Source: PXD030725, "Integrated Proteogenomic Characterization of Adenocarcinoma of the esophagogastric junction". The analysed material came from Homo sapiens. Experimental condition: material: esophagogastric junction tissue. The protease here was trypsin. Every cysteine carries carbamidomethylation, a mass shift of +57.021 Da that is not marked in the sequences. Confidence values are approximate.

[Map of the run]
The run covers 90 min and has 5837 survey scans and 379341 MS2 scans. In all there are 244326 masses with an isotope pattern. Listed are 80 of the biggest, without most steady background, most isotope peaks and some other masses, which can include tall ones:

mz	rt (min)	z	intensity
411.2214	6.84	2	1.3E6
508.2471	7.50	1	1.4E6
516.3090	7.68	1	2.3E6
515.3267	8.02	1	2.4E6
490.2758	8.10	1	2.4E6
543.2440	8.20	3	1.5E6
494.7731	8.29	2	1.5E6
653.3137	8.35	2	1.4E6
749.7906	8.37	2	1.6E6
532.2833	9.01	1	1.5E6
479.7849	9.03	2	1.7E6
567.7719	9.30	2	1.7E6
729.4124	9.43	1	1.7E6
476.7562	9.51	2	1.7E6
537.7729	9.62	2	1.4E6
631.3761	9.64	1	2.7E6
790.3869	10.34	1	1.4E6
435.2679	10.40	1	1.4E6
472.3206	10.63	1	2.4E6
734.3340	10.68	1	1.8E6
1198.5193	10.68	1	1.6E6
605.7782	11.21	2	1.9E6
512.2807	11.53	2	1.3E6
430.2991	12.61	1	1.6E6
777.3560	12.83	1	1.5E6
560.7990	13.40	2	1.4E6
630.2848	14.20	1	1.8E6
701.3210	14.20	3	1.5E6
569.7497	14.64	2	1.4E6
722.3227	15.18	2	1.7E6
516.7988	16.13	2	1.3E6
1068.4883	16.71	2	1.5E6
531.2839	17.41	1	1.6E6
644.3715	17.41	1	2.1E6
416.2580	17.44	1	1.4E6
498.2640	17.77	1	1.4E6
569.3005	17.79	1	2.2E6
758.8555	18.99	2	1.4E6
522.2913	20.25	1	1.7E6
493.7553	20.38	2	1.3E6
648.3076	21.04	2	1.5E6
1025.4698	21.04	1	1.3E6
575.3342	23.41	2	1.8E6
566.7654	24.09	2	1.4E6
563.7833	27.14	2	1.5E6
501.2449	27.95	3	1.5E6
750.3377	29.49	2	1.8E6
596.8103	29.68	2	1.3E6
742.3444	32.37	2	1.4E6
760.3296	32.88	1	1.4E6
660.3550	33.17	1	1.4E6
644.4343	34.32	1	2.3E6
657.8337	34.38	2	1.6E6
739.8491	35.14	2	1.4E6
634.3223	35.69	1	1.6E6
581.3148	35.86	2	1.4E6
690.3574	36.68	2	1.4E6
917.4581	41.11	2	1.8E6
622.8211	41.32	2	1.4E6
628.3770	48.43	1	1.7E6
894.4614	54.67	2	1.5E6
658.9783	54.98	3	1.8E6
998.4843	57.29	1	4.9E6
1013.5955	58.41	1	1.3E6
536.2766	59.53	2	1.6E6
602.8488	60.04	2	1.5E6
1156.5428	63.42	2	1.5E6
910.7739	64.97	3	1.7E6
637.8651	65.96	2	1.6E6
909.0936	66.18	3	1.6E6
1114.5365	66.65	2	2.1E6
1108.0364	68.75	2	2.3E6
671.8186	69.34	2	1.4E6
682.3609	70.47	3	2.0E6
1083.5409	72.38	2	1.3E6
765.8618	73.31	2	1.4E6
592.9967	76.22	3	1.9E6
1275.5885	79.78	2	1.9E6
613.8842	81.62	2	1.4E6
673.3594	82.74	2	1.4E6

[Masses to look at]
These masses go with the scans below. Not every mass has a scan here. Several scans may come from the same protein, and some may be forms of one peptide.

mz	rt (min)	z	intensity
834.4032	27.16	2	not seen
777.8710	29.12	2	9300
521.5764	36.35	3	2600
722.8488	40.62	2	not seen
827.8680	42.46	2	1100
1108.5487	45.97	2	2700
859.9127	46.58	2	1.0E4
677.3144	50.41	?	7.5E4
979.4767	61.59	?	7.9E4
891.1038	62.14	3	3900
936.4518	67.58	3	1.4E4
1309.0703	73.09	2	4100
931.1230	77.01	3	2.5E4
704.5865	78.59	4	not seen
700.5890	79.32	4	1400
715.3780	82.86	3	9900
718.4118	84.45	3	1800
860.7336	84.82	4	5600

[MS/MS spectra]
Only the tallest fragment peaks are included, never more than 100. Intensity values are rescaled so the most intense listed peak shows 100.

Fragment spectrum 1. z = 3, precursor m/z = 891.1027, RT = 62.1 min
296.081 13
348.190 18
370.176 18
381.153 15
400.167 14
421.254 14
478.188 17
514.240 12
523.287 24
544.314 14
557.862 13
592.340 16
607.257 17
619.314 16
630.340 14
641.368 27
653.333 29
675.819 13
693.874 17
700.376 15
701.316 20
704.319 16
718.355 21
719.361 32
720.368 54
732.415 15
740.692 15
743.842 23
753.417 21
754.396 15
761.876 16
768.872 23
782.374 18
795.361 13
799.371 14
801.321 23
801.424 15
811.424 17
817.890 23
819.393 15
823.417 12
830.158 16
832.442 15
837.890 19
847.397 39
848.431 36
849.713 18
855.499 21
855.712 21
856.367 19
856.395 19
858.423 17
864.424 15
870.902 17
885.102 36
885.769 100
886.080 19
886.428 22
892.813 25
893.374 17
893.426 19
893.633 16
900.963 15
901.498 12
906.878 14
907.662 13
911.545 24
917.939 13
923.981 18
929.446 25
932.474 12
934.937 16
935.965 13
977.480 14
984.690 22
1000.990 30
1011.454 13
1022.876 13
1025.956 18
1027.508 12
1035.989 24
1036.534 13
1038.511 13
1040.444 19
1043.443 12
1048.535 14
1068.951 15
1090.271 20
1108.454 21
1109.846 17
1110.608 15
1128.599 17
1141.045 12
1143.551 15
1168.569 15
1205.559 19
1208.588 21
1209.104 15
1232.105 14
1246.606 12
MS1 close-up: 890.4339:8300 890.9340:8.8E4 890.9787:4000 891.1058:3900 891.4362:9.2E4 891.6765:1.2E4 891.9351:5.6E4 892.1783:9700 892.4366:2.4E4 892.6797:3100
ID: EKETLAVNYEKEEEFLTNELSR [0.90]
From: Coiled-coil domain-containing protein 6 (CCDC6, Q16204)
Fragment assignments: y6 (719.36), y7 +L (832.44), y10++ +EEF (619.31), y17++ (1035.99), b9 (1048.54), b11++ +EK (653.33), b13++ +EE (782.37), b17++ (1027.51), b20++ +NEL (1205.56), b7-H2O (753.42), b7-NH3 (754.40), b14-H2O++ (837.89), precursor-H2O+++ (885.10)

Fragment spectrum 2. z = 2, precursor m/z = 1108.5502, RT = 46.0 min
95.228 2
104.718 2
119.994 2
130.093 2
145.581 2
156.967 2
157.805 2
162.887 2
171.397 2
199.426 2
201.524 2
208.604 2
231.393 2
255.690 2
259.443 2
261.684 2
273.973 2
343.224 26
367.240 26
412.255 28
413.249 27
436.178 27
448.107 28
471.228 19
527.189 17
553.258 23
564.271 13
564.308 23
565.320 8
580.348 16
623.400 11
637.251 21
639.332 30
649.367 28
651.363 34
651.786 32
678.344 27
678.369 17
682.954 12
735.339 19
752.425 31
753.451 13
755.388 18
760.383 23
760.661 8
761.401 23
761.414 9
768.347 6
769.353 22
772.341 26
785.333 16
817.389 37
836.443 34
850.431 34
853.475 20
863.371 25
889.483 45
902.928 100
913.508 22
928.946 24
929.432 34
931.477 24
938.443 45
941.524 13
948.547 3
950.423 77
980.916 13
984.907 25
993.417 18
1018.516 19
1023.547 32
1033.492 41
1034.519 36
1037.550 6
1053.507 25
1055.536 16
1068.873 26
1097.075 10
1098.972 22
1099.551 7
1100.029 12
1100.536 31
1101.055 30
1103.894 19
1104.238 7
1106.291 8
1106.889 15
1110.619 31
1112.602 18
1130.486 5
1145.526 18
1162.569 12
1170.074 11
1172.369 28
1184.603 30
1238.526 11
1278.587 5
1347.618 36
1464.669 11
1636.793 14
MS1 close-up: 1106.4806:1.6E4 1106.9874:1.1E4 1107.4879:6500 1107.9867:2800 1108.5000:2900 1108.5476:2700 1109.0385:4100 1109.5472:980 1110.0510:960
ID: LNLAPAATTSNEPSGNNPPTHL [0.35]
From: Death domain-associated protein 6 (DAXX, Q9UER7), if the peptide is right
Fragment assignments: y5 (564.31), y6 +N (678.37), y10 (1033.49), y11 +E (1162.57), y14 +TSN (1464.67), y18++ (902.93), y19++ +A (938.44), b4 (412.26), b6 +PA (580.35), b8 +AT (752.43), b9 +T (853.48), y11-NH3 (1145.53), y19-H2O++ (929.43), b9-NH3 (836.44), precursor-H2O++ (1099.55), precursor-NH3++ (1100.03)

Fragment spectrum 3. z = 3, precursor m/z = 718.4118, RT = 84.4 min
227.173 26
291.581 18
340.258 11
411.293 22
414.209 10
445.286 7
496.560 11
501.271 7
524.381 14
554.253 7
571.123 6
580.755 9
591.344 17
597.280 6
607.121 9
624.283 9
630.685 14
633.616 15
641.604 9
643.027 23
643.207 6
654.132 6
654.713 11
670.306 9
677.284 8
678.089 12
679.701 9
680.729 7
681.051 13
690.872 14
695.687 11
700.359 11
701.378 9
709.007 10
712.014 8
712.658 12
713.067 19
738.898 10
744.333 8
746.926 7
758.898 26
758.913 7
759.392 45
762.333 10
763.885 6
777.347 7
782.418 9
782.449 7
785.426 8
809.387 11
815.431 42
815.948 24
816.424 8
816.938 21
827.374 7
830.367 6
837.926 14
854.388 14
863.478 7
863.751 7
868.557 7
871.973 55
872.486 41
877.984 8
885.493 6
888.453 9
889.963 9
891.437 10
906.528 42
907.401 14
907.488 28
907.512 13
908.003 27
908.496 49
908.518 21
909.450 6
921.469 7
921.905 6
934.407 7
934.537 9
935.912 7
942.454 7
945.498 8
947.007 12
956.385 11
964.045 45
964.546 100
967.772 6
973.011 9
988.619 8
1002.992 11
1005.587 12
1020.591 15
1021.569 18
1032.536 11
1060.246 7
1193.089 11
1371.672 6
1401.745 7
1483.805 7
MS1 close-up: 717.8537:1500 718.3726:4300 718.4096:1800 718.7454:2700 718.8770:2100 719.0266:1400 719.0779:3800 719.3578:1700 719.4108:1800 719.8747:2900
ID: ILLAILDCVHVTTIFPISK [0.99]
From: Inositol 1,4,5-trisphosphate-gated calcium channel ITPR1 (ITPR1, Q14643)
Fragment assignments: y5 (591.34), y8 +TTI (906.53), y9 +V (1005.59), y12 +CVH (1401.75), y12++ (701.38), y13++ +D (758.90), y14++ +L (815.43), y15++ +I (871.97), y16++ +A (907.49), y17++ +L (964.05), y17+++ (643.03), y18++ +L (1020.59), b2 +IL (227.17), b3 +L (340.26), b4 +A (411.29), b5 +I (524.38), y15-NH3++ (863.48), y17++ iso1 (964.55)

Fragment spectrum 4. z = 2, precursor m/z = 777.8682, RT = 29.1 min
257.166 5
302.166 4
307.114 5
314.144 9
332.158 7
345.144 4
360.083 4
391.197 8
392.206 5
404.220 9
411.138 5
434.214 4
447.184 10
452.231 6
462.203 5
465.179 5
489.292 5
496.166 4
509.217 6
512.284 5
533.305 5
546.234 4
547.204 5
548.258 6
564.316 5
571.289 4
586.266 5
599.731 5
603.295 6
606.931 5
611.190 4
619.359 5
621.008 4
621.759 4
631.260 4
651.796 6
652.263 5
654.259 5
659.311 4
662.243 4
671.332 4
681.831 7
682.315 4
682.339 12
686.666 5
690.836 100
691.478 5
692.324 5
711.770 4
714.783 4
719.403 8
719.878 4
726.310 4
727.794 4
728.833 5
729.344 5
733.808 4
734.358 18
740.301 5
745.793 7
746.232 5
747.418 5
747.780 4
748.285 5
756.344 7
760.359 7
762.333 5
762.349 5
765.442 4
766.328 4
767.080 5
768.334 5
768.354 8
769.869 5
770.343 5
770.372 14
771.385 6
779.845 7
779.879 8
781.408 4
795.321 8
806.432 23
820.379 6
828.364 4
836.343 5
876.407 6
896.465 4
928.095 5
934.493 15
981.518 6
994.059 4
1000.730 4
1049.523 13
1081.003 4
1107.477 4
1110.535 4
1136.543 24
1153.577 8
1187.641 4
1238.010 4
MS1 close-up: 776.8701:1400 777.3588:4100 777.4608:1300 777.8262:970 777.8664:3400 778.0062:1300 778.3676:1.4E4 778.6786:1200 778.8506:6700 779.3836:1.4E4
ID: SSPFSDQSTTLQTR [0.99]
From: Inositol 1,4,5-trisphosphate-gated calcium channel ITPR1 (ITPR1, Q14643)
Fragment assignments: y3 +QTR (404.22), y6 +TTL (719.40), y7 +S (806.43), y8 +Q (934.49), y9 +D (1049.52), y10 +S (1136.54), y12++ +PF (690.84), y13++ +S (734.36), b8 (836.34), y12-H2O++ (681.83), y12-NH3++ (682.34), int(SPF) (332.16), int(PFSD) (447.18)

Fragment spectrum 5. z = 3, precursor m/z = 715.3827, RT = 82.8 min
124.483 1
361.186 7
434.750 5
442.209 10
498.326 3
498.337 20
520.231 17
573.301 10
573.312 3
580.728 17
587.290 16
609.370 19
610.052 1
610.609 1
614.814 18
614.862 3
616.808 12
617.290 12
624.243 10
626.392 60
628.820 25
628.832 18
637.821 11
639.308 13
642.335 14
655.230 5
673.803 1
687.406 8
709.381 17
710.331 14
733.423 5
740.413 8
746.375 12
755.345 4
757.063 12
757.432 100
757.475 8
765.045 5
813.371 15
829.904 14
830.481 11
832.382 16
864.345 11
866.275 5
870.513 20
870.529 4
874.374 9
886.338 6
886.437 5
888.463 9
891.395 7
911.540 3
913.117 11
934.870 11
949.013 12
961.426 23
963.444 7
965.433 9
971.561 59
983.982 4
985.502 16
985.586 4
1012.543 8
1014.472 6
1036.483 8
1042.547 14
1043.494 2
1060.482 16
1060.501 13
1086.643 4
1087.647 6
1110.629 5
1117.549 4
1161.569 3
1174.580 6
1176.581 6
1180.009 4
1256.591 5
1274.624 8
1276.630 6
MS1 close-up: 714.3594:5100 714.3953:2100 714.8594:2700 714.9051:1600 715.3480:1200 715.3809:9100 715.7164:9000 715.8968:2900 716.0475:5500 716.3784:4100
ID: AKDDLEMSAVITIMQPILR [0.90]
From: Inositol 1,4,5-trisphosphate-gated calcium channel ITPR1 (ITPR1, Q14643)
Fragment assignments: y4 (498.34), y5 +Q (626.39), y6 +M (757.43), y7 +I (870.53), y8 +T (971.56), b9 (961.43), b10 +V (1060.50), b11++ +I (587.29), b12 +T (1274.62), b12++ (637.82), b18++ (985.50), y5-NH3 (609.37), y6-NH3 (740.41), b12-H2O (1256.59), b12-H2O++ (628.82), precursor-H2O+++ (709.38)

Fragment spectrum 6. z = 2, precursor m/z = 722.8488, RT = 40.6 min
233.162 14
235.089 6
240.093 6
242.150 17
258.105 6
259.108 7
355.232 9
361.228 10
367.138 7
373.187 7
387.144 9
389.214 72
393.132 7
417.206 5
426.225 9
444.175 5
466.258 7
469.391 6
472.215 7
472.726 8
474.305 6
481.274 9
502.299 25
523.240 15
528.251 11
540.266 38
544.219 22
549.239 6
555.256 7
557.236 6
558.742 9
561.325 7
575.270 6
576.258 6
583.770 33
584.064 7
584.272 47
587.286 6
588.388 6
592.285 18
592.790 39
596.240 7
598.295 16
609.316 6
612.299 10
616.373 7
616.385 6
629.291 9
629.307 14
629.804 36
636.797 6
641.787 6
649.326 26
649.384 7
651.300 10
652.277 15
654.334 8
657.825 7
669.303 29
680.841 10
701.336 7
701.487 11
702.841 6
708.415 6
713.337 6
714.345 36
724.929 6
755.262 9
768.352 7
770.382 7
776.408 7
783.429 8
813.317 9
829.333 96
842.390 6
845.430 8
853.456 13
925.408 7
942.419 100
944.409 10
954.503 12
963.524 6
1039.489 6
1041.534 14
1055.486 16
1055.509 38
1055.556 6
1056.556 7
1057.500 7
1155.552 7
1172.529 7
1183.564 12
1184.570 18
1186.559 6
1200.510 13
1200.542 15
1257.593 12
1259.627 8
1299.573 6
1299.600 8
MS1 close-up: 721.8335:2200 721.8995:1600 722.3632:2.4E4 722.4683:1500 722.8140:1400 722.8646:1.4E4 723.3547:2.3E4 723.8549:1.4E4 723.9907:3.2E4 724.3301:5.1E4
ID: FLQLLCENHNR selected as M+1 [0.45] / FLQ(+0.98)LLCENHNR [0.40]
Deamidation and a 13C precursor both add about 1 Da.
From: Inositol 1,4,5-trisphosphate-gated calcium channel ITPR1 (ITPR1, Q14643) (or a close relative)
Fragment assignments, taking the likeliest candidate: y3 +HNR (426.23), y4 +N (540.27), y5 +E (669.30), y6 +C (829.33), y7 +L (942.42), y8 +L (1055.51), y8++ (528.25), y9 +Q (1183.56), y9++ (592.29), b3 +FLQ (389.21), b4 +L (502.30), b9 (1155.55), y4-NH3 (523.24), y5-H2O (651.30), y5-NH3 (652.28), y7-NH3 (925.41), y9-NH3++ (583.77), a2 (233.16), a3 (361.23), a4 (474.31), int(LQ) (242.15), int(LQL) (355.23), y9-NH3++ iso1 (584.27), y9++ iso1 (592.79), y9 iso1 (1184.57)

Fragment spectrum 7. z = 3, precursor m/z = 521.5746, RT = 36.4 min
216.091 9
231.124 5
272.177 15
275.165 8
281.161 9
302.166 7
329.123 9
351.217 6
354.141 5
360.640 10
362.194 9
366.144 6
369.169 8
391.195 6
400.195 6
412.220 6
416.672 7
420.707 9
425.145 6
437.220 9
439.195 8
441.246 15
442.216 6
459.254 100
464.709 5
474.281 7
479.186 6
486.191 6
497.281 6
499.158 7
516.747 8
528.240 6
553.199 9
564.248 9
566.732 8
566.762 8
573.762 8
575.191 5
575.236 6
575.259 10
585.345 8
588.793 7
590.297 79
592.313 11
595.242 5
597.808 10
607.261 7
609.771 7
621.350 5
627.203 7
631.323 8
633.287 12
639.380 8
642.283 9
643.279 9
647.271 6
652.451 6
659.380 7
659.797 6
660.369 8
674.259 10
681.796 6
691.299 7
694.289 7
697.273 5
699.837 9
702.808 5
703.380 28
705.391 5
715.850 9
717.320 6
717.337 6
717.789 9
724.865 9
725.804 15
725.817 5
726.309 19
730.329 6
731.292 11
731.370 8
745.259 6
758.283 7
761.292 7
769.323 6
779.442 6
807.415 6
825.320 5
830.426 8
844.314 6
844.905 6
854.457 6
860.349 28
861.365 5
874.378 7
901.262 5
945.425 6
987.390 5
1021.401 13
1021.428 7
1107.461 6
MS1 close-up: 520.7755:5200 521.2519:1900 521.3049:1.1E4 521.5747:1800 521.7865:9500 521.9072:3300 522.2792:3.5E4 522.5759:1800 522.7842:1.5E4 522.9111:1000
ID: VYHCNWLMPSQK [0.90]
From: Inositol 1,4,5-trisphosphate-gated calcium channel ITPR1 (ITPR1, Q14643)
Fragment assignments: y4 (459.25), y5 +M (590.30), y6 +L (703.38), b3 +VYH (400.20), b5 +CN (674.26), b6 +W (860.35), y4-H2O (441.25), y9-NH3++ (573.76), y10-NH3++ (642.28), b5-NH3++ (329.12)

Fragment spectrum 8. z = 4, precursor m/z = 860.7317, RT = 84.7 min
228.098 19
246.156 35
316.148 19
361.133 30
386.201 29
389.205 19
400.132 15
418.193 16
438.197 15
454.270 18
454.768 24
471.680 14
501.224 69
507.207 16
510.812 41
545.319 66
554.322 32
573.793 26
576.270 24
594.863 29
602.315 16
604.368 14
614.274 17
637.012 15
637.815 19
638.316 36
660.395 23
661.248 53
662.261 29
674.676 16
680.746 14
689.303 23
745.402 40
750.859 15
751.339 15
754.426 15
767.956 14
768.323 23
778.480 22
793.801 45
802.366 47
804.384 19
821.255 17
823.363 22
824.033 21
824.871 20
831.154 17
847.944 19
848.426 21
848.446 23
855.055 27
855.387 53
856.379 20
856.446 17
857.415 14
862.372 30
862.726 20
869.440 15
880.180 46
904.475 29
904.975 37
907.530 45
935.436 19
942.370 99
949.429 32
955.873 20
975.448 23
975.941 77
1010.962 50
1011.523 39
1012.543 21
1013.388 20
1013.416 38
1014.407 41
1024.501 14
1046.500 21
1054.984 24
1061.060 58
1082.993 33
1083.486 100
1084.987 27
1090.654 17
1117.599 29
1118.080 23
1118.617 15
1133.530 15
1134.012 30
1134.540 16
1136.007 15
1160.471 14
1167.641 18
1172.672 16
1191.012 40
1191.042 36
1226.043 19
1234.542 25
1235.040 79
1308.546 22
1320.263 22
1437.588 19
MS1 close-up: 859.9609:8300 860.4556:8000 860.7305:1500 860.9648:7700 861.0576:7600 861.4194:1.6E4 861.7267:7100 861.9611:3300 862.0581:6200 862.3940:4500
ID: LRPLVQAELSVLVDVLHRPELLFPENTDAR [0.90]
From: Inositol 1,4,5-trisphosphate-gated calcium channel ITPR1 (ITPR1, Q14643)
Fragment assignments: y2 +AR (246.16), y5 +NTD (576.27), y7 +PE (802.37), y8 +F (949.43), y14++ (847.94), y15++ +L (904.48), y17++ +DV (1011.52), y17+++ (674.68), y18++ +V (1061.06), y19++ +L (1117.60), y19+++ (745.40), b7 (778.48), b8 +E (907.53), b8++ (454.27), b9++ +L (510.81), b10++ +S (554.32), b12++ +VL (660.40), b22+++ (831.15), b23+++ +F (880.18), b10-H2O++ (545.32), b11-H2O++ (594.86), y14++ iso1 (848.45), y15++ iso1 (904.98)

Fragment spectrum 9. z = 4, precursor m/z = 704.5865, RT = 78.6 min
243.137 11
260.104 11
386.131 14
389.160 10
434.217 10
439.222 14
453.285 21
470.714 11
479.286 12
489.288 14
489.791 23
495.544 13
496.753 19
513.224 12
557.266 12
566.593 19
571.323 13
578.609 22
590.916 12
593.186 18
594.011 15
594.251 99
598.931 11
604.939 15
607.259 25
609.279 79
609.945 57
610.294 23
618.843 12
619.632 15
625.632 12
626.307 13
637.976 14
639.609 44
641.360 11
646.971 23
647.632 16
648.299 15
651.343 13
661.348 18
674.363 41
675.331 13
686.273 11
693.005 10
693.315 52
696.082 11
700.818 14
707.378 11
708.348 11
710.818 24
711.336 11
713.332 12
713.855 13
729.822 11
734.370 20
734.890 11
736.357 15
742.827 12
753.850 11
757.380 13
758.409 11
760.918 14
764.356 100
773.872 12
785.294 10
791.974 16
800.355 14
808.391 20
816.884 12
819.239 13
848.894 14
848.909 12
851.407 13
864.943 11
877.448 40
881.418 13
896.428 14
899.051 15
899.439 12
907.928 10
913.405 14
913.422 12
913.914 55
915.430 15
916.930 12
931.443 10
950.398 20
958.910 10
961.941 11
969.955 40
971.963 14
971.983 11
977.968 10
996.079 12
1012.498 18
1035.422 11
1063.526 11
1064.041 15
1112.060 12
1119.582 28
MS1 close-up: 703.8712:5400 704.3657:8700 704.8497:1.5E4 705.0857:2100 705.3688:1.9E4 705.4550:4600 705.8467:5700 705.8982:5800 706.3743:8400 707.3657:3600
ID: M(+15.99)DENSPLMYHIHLVELLAVCTEGK [0.75] / MDENSPLM(+15.99)YHIHLVELLAVCTEGK [0.15]
These differ only in where the modification sits.
From: Inositol 1,4,5-trisphosphate-gated calcium channel ITPR1 (ITPR1, Q14643)
Fragment assignments, taking the likeliest candidate: y4 (434.22), y5 +C (594.25), y6 +V (693.32), y7 +A (764.36), y8 +L (877.45), y8++ (439.22), y10 +EL (1119.58), y13++ +HLV (734.89), b5 (593.19), b12++ (742.83), b12+++ (495.54), b14++ +LV (848.89), b15++ +E (913.42), b15+++ (609.28), b16++ +L (969.96), b16+++ (646.97), b18+++ +LA (708.35)

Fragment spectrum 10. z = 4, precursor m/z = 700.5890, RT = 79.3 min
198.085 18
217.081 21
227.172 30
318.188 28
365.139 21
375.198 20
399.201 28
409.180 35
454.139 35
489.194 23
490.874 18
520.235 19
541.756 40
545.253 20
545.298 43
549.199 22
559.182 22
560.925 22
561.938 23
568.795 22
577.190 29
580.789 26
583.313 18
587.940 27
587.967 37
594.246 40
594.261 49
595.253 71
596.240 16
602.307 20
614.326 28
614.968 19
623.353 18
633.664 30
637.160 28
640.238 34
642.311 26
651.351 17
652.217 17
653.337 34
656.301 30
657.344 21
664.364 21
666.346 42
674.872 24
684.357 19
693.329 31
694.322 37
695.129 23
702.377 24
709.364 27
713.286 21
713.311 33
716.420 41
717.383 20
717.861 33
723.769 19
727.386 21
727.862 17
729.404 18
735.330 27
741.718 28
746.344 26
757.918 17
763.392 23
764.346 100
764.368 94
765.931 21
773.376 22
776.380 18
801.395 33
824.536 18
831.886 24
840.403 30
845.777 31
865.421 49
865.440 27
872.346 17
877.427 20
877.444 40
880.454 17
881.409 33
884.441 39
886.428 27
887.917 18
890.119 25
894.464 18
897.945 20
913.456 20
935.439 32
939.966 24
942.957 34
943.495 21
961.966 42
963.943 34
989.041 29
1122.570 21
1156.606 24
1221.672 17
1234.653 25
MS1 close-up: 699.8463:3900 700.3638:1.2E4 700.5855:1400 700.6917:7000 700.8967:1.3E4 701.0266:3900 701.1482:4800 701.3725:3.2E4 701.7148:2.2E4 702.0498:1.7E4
ID: MDENSPLMYHIHLVELLAVCTEGK [0.90]
From: Inositol 1,4,5-trisphosphate-gated calcium channel ITPR1 (ITPR1, Q14643)
Fragment assignments: y5 (594.26), y6 +V (693.33), y7 +A (764.37), y8 +L (877.44), y18+++ (709.36), y19+++ +P (741.72), y23+++ (890.12), b5 (577.19), b14+++ (560.93), b16++ +EL (961.97), y7-H2O (746.34), b5-H2O (559.18), b14-H2O++ (831.89), a5 (549.20)

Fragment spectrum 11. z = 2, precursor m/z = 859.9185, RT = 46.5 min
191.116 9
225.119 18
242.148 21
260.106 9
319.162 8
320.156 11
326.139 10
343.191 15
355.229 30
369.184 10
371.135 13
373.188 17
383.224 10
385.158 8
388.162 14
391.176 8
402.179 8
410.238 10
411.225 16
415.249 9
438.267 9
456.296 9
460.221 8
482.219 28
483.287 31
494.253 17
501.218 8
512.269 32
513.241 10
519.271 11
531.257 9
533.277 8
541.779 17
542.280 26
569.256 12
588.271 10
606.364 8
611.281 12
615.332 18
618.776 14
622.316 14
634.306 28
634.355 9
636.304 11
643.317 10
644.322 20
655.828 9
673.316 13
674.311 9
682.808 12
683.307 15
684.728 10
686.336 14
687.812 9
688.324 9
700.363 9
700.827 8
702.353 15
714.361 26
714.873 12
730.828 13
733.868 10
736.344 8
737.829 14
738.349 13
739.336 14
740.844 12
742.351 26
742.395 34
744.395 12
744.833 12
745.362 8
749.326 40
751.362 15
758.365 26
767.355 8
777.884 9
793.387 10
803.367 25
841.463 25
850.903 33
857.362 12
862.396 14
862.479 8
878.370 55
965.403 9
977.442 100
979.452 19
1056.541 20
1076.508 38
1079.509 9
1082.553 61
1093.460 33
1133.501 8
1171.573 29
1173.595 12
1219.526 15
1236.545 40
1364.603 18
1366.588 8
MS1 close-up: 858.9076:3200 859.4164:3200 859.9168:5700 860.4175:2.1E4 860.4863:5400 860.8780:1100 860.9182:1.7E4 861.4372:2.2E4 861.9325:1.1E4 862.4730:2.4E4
ID: LQIQCVVEDDKVGTD [0.99]
From: Elongation factor 1-delta (EEF1D, P29692) (or a close relative)
Fragment assignments: y4 (391.18), y5 +K (519.27), y6 +D (634.31), y7 +D (749.33), y8 +E (878.37), y9 +V (977.44), y10 +V (1076.51), y11 +C (1236.55), y11++ (618.78), y12 +Q (1364.60), y12++ (682.81), y13++ +I (739.34), y14++ +Q (803.37), b2 +LQ (242.15), b3 +I (355.23), b4 +Q (483.29), b5 +C (643.32), b6 +V (742.40), b7 +V (841.46), b12++ (714.36), b14++ +GT (793.39), y11-NH3 (1219.53), y13-NH3++ (730.83), b2-NH3 (225.12), b11-H2O++ (655.83), b13-H2O++ (733.87), precursor-H2O++ (850.90), int(CV) (260.11), int(QCV) (388.16), int(IQC) (402.18), y12++ iso1 (683.31)

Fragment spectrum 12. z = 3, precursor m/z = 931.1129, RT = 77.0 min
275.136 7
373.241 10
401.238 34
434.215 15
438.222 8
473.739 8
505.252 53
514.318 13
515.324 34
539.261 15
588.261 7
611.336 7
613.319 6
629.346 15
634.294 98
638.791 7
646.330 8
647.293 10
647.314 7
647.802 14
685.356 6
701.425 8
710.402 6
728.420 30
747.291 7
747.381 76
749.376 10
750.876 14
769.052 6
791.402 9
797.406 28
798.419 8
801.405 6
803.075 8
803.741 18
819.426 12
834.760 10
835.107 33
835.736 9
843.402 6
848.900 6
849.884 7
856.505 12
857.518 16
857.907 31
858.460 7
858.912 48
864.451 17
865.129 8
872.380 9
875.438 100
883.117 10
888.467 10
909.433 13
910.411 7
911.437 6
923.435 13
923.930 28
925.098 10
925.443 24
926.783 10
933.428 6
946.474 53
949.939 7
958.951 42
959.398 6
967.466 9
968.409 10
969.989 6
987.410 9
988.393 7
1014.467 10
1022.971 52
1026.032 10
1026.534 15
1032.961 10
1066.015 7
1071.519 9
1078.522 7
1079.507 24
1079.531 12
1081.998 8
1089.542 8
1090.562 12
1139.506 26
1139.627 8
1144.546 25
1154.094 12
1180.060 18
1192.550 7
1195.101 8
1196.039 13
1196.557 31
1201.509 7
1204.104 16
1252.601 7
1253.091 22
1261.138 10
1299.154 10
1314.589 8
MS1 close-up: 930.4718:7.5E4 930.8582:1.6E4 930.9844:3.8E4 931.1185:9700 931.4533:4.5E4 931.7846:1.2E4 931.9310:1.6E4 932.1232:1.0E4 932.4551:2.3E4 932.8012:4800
ID: SSILLDVKPWDDETDMAQLEACVR [0.99]
From: Elongation factor 1-delta (EEF1D, P29692)
Fragment assignments: y3 +CVR (434.22), y4 +A (505.25), y5 +E (634.29), y6 +L (747.38), y7 +Q (875.44), y7++ (438.22), y8 +A (946.47), y8++ (473.74), y9++ +M (539.26), y10 +D (1192.55), y11++ +T (647.29), y16++ (968.41), y18++ +VK (1082.00), y19++ +D (1139.51), y20++ +L (1196.04), y21++ +L (1252.60), b4 (401.24), b5 +L (514.32), b6 +D (629.35), b7 +V (728.42), b8 +K (856.51), b10 +PW (1139.63), b12++ +DD (685.36), b15++ +ETD (857.91), b16++ +M (923.44), b17++ +A (958.95), b18++ +Q (1022.97), b19++ +L (1079.53), y10-NH3++ (588.26), y11-NH3++ (638.79), y16-H2O++ (959.40), b6-H2O (611.34), b7-H2O (710.40), b14-H2O++ (791.40), b15-H2O++ (848.90), b17-H2O++ (949.94), b18-NH3++ (1014.47), a4 (373.24), precursor-H2O+++ (925.10), precursor-NH3+++ (925.44)

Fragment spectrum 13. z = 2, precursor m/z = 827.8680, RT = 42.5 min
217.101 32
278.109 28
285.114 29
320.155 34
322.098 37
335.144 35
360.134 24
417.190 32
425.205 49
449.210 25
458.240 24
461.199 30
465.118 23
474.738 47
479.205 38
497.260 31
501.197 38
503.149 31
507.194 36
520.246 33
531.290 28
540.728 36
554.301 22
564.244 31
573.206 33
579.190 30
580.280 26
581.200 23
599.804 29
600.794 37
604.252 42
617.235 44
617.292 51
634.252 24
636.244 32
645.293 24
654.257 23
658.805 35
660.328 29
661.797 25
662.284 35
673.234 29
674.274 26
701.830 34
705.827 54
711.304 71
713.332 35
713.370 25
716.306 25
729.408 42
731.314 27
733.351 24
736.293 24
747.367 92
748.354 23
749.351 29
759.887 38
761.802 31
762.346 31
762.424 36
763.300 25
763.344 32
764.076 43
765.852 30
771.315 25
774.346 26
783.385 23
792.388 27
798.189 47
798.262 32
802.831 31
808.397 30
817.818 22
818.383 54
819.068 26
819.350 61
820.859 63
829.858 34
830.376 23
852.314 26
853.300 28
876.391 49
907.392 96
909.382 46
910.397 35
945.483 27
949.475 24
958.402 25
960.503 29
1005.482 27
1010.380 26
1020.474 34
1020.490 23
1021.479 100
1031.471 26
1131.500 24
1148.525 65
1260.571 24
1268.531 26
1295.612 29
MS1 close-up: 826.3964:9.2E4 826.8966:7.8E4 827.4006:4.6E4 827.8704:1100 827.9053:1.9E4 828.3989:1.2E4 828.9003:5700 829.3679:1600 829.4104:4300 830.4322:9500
ID: MNNFQLCSEINER [0.99]
From: Inositol 1,4,5-trisphosphate-gated calcium channel ITPR1 (ITPR1, Q14643)
Fragment assignments: y4 (531.29), y5 +E (660.33), y6 +S (747.37), y7 +C (907.39), y8 +L (1020.47), y9 +Q (1148.53), y10 +F (1295.61), y12++ +NN (762.35), b3 +MNN (360.13), b4 +F (507.19), b6 +QL (748.35), y9-NH3 (1131.50), b6-NH3 (731.31), a4 (479.21), precursor-NH3++ (819.35)

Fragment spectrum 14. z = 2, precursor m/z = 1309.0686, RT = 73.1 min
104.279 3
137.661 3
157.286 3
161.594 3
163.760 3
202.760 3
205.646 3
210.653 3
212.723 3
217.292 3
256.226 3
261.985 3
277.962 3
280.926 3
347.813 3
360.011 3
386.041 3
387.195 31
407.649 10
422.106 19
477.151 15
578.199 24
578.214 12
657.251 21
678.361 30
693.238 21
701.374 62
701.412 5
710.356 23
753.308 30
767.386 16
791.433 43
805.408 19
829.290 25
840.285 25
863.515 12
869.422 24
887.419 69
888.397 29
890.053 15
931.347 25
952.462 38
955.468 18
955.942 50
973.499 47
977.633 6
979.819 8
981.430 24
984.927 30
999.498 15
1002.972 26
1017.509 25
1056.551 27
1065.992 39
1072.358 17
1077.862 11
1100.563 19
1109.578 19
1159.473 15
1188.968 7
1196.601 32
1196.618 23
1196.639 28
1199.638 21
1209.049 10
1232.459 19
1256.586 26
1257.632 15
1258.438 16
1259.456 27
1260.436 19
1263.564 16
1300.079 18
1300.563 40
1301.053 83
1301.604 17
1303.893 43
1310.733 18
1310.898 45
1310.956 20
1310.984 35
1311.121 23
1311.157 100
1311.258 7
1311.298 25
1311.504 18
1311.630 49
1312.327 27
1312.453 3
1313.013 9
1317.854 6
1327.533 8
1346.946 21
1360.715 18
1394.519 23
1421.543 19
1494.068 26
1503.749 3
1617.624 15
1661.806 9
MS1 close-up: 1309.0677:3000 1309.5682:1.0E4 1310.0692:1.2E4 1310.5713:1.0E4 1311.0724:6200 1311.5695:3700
ID: CCGVTDYTDWYPVLGENTVPDR [0.90]
From: Tetraspanin-9 (TSPAN9, O75954)
Fragment assignments: y3 +PDR (387.20), y8 (887.42), y11 +PVL (1196.62), b4 (477.15), b5 +T (578.20), b6 +D (693.24), b9 +YTD (1072.36), b10 +W (1258.44), b13 +YPV (1617.62), precursor-H2O++ (1300.08), precursor-NH3++ (1300.56), precursor-NH3++ iso1 (1301.05)

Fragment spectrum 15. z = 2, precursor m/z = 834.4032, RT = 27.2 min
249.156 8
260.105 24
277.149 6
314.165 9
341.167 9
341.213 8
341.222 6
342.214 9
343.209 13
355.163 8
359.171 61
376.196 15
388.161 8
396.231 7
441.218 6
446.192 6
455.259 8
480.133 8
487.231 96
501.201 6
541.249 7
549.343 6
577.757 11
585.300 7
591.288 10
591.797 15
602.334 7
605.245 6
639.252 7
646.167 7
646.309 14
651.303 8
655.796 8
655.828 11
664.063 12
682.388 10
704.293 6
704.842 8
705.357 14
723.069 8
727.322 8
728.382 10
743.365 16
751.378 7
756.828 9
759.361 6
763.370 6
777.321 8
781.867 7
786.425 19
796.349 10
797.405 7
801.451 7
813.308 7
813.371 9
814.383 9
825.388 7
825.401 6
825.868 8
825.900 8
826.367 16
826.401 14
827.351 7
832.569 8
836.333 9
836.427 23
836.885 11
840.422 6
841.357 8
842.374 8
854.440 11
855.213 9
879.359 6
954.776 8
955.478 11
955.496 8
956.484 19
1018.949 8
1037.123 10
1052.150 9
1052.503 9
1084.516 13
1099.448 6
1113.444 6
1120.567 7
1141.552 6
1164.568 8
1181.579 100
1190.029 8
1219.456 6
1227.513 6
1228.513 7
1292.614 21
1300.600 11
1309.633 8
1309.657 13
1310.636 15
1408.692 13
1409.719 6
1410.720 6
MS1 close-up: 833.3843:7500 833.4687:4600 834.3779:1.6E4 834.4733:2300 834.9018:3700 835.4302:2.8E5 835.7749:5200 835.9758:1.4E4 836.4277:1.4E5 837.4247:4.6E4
ID: CVVQPETGDLNNPPK [0.99]
From: Inositol 1,4,5-trisphosphate-gated calcium channel ITPR1 (ITPR1, Q14643)
Fragment assignments: y3 +PPK (341.22), y4 +N (455.26), y6 +LN (682.39), y7 +D (797.41), y8 +G (854.44), y9 +T (955.48), y10 +E (1084.52), y11 +P (1181.58), y11++ (591.29), y12 +Q (1309.63), y13 +V (1408.69), b2 +CV (260.11), b3 +V (359.17), b4 +Q (487.23), b7 +PET (814.38), y8-H2O (836.43), y11-NH3 (1164.57), y12-NH3 (1292.61), y12-H2O++ (646.31), b3-H2O (341.17), precursor-H2O++ (825.40), precursor-NH3++ (825.90), precursor-NH3++ iso1 (826.40)

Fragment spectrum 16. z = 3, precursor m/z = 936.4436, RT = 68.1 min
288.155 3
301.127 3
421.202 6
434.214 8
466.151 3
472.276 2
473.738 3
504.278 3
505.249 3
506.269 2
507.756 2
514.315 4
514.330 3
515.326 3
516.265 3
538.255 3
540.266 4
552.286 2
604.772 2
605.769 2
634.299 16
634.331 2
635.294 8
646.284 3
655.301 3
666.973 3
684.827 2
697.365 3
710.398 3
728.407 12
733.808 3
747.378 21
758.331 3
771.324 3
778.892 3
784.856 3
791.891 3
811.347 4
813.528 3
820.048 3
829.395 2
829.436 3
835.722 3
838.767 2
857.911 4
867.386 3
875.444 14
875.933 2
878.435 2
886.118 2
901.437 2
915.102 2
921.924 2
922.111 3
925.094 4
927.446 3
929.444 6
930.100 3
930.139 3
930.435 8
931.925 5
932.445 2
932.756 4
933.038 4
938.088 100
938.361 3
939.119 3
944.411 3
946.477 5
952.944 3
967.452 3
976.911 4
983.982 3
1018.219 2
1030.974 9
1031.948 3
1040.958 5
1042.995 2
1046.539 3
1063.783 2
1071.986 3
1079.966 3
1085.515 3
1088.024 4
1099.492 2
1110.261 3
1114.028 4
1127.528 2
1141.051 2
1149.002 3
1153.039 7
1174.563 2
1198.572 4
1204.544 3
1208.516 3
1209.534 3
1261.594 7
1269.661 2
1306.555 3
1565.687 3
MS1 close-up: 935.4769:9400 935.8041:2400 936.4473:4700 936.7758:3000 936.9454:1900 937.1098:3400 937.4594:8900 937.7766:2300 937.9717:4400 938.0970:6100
Relative to scan 12, this peptide measures about 15.99 Da heavier. Recurring here: that scan's b15++, y3, y4, y5, y6, y7, y8 and y8++. Moved by the same mass, divided by the ion's charge: scan 12's b18++ to 1030.97, y10 to 1208.52, y11++ to 655.30.
ID: SSILLDVKPWDDETDM(+15.99)AQLEACVR [0.99]
From: Elongation factor 1-delta (EEF1D, P29692)
Fragment assignments: y3 +CVR (434.21), y4 +A (505.25), y5 +E (634.30), y6 +L (747.38), y7 +Q (875.44), y8 +A (946.48), y8++ (473.74), y10 +DM(+15.99) (1208.52), y10++ (604.77), y11++ +T (655.30), b3 +SSI (288.16), b5 +LL (514.33), b7 +DV (728.41), b15++ (857.91), b18++ +M(+15.99)AQ (1030.97), y8-NH3 (929.44), y9-H2O++ (538.26), y11-H2O++ (646.28), y17-NH3++ (1031.95), b7-H2O (710.40), b14-NH3++ (791.89), precursor-H2O+++ (930.44)

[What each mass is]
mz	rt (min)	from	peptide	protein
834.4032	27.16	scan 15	CVVQPETGDLNNPPK	ITPR1
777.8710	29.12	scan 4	SSPFSDQSTTLQTR	ITPR1
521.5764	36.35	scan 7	VYHCNWLMPSQK	ITPR1
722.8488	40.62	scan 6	FLQLLCENHNR selected as M+1 (uncertain)	ITPR1 (or a close relative)
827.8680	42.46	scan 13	MNNFQLCSEINER	ITPR1
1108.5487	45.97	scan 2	LNLAPAATTSNEPSGNNPPTHL (only a guess)	DAXX, if the peptide is right
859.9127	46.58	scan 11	LQIQCVVEDDKVGTD	EEF1D (or a close relative)
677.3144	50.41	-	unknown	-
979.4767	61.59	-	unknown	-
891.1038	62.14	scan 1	EKETLAVNYEKEEEFLTNELSR	CCDC6
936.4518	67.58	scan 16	SSILLDVKPWDDETDM(+15.99)AQLEACVR	EEF1D
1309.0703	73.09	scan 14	CCGVTDYTDWYPVLGENTVPDR	TSPAN9
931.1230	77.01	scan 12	SSILLDVKPWDDETDMAQLEACVR	EEF1D
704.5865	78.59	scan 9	M(+15.99)DENSPLMYHIHLVELLAVCTEGK (site uncertain)	ITPR1
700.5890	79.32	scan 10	MDENSPLMYHIHLVELLAVCTEGK	ITPR1
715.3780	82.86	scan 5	AKDDLEMSAVITIMQPILR	ITPR1
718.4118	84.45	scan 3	ILLAILDCVHVTTIFPISK	ITPR1
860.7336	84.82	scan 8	LRPLVQAELSVLVDVLHRPELLFPENTDAR	ITPR1

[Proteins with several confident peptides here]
- Scans 3, 4, 5, 6, 7, 8, 9, 10, 13 and 15: 9 peptides of Inositol 1,4,5-trisphosphate-gated calcium channel ITPR1 (ITPR1, Q14643). These scans cover residues 37-51, 891-909, 1288-1300, 1375-1398, 1501-1514, 1528-1539, 1624-1653 and 1961-1990 of its 2758 residues. 1 of the peptides could also come from a close relative.
- Scans 11, 12 and 16: 2 peptides of Elongation factor 1-delta (EEF1D, P29692). These scans cover residues 196-219 and 243-257 of its 281 residues. 1 of the peptides could also come from a close relative.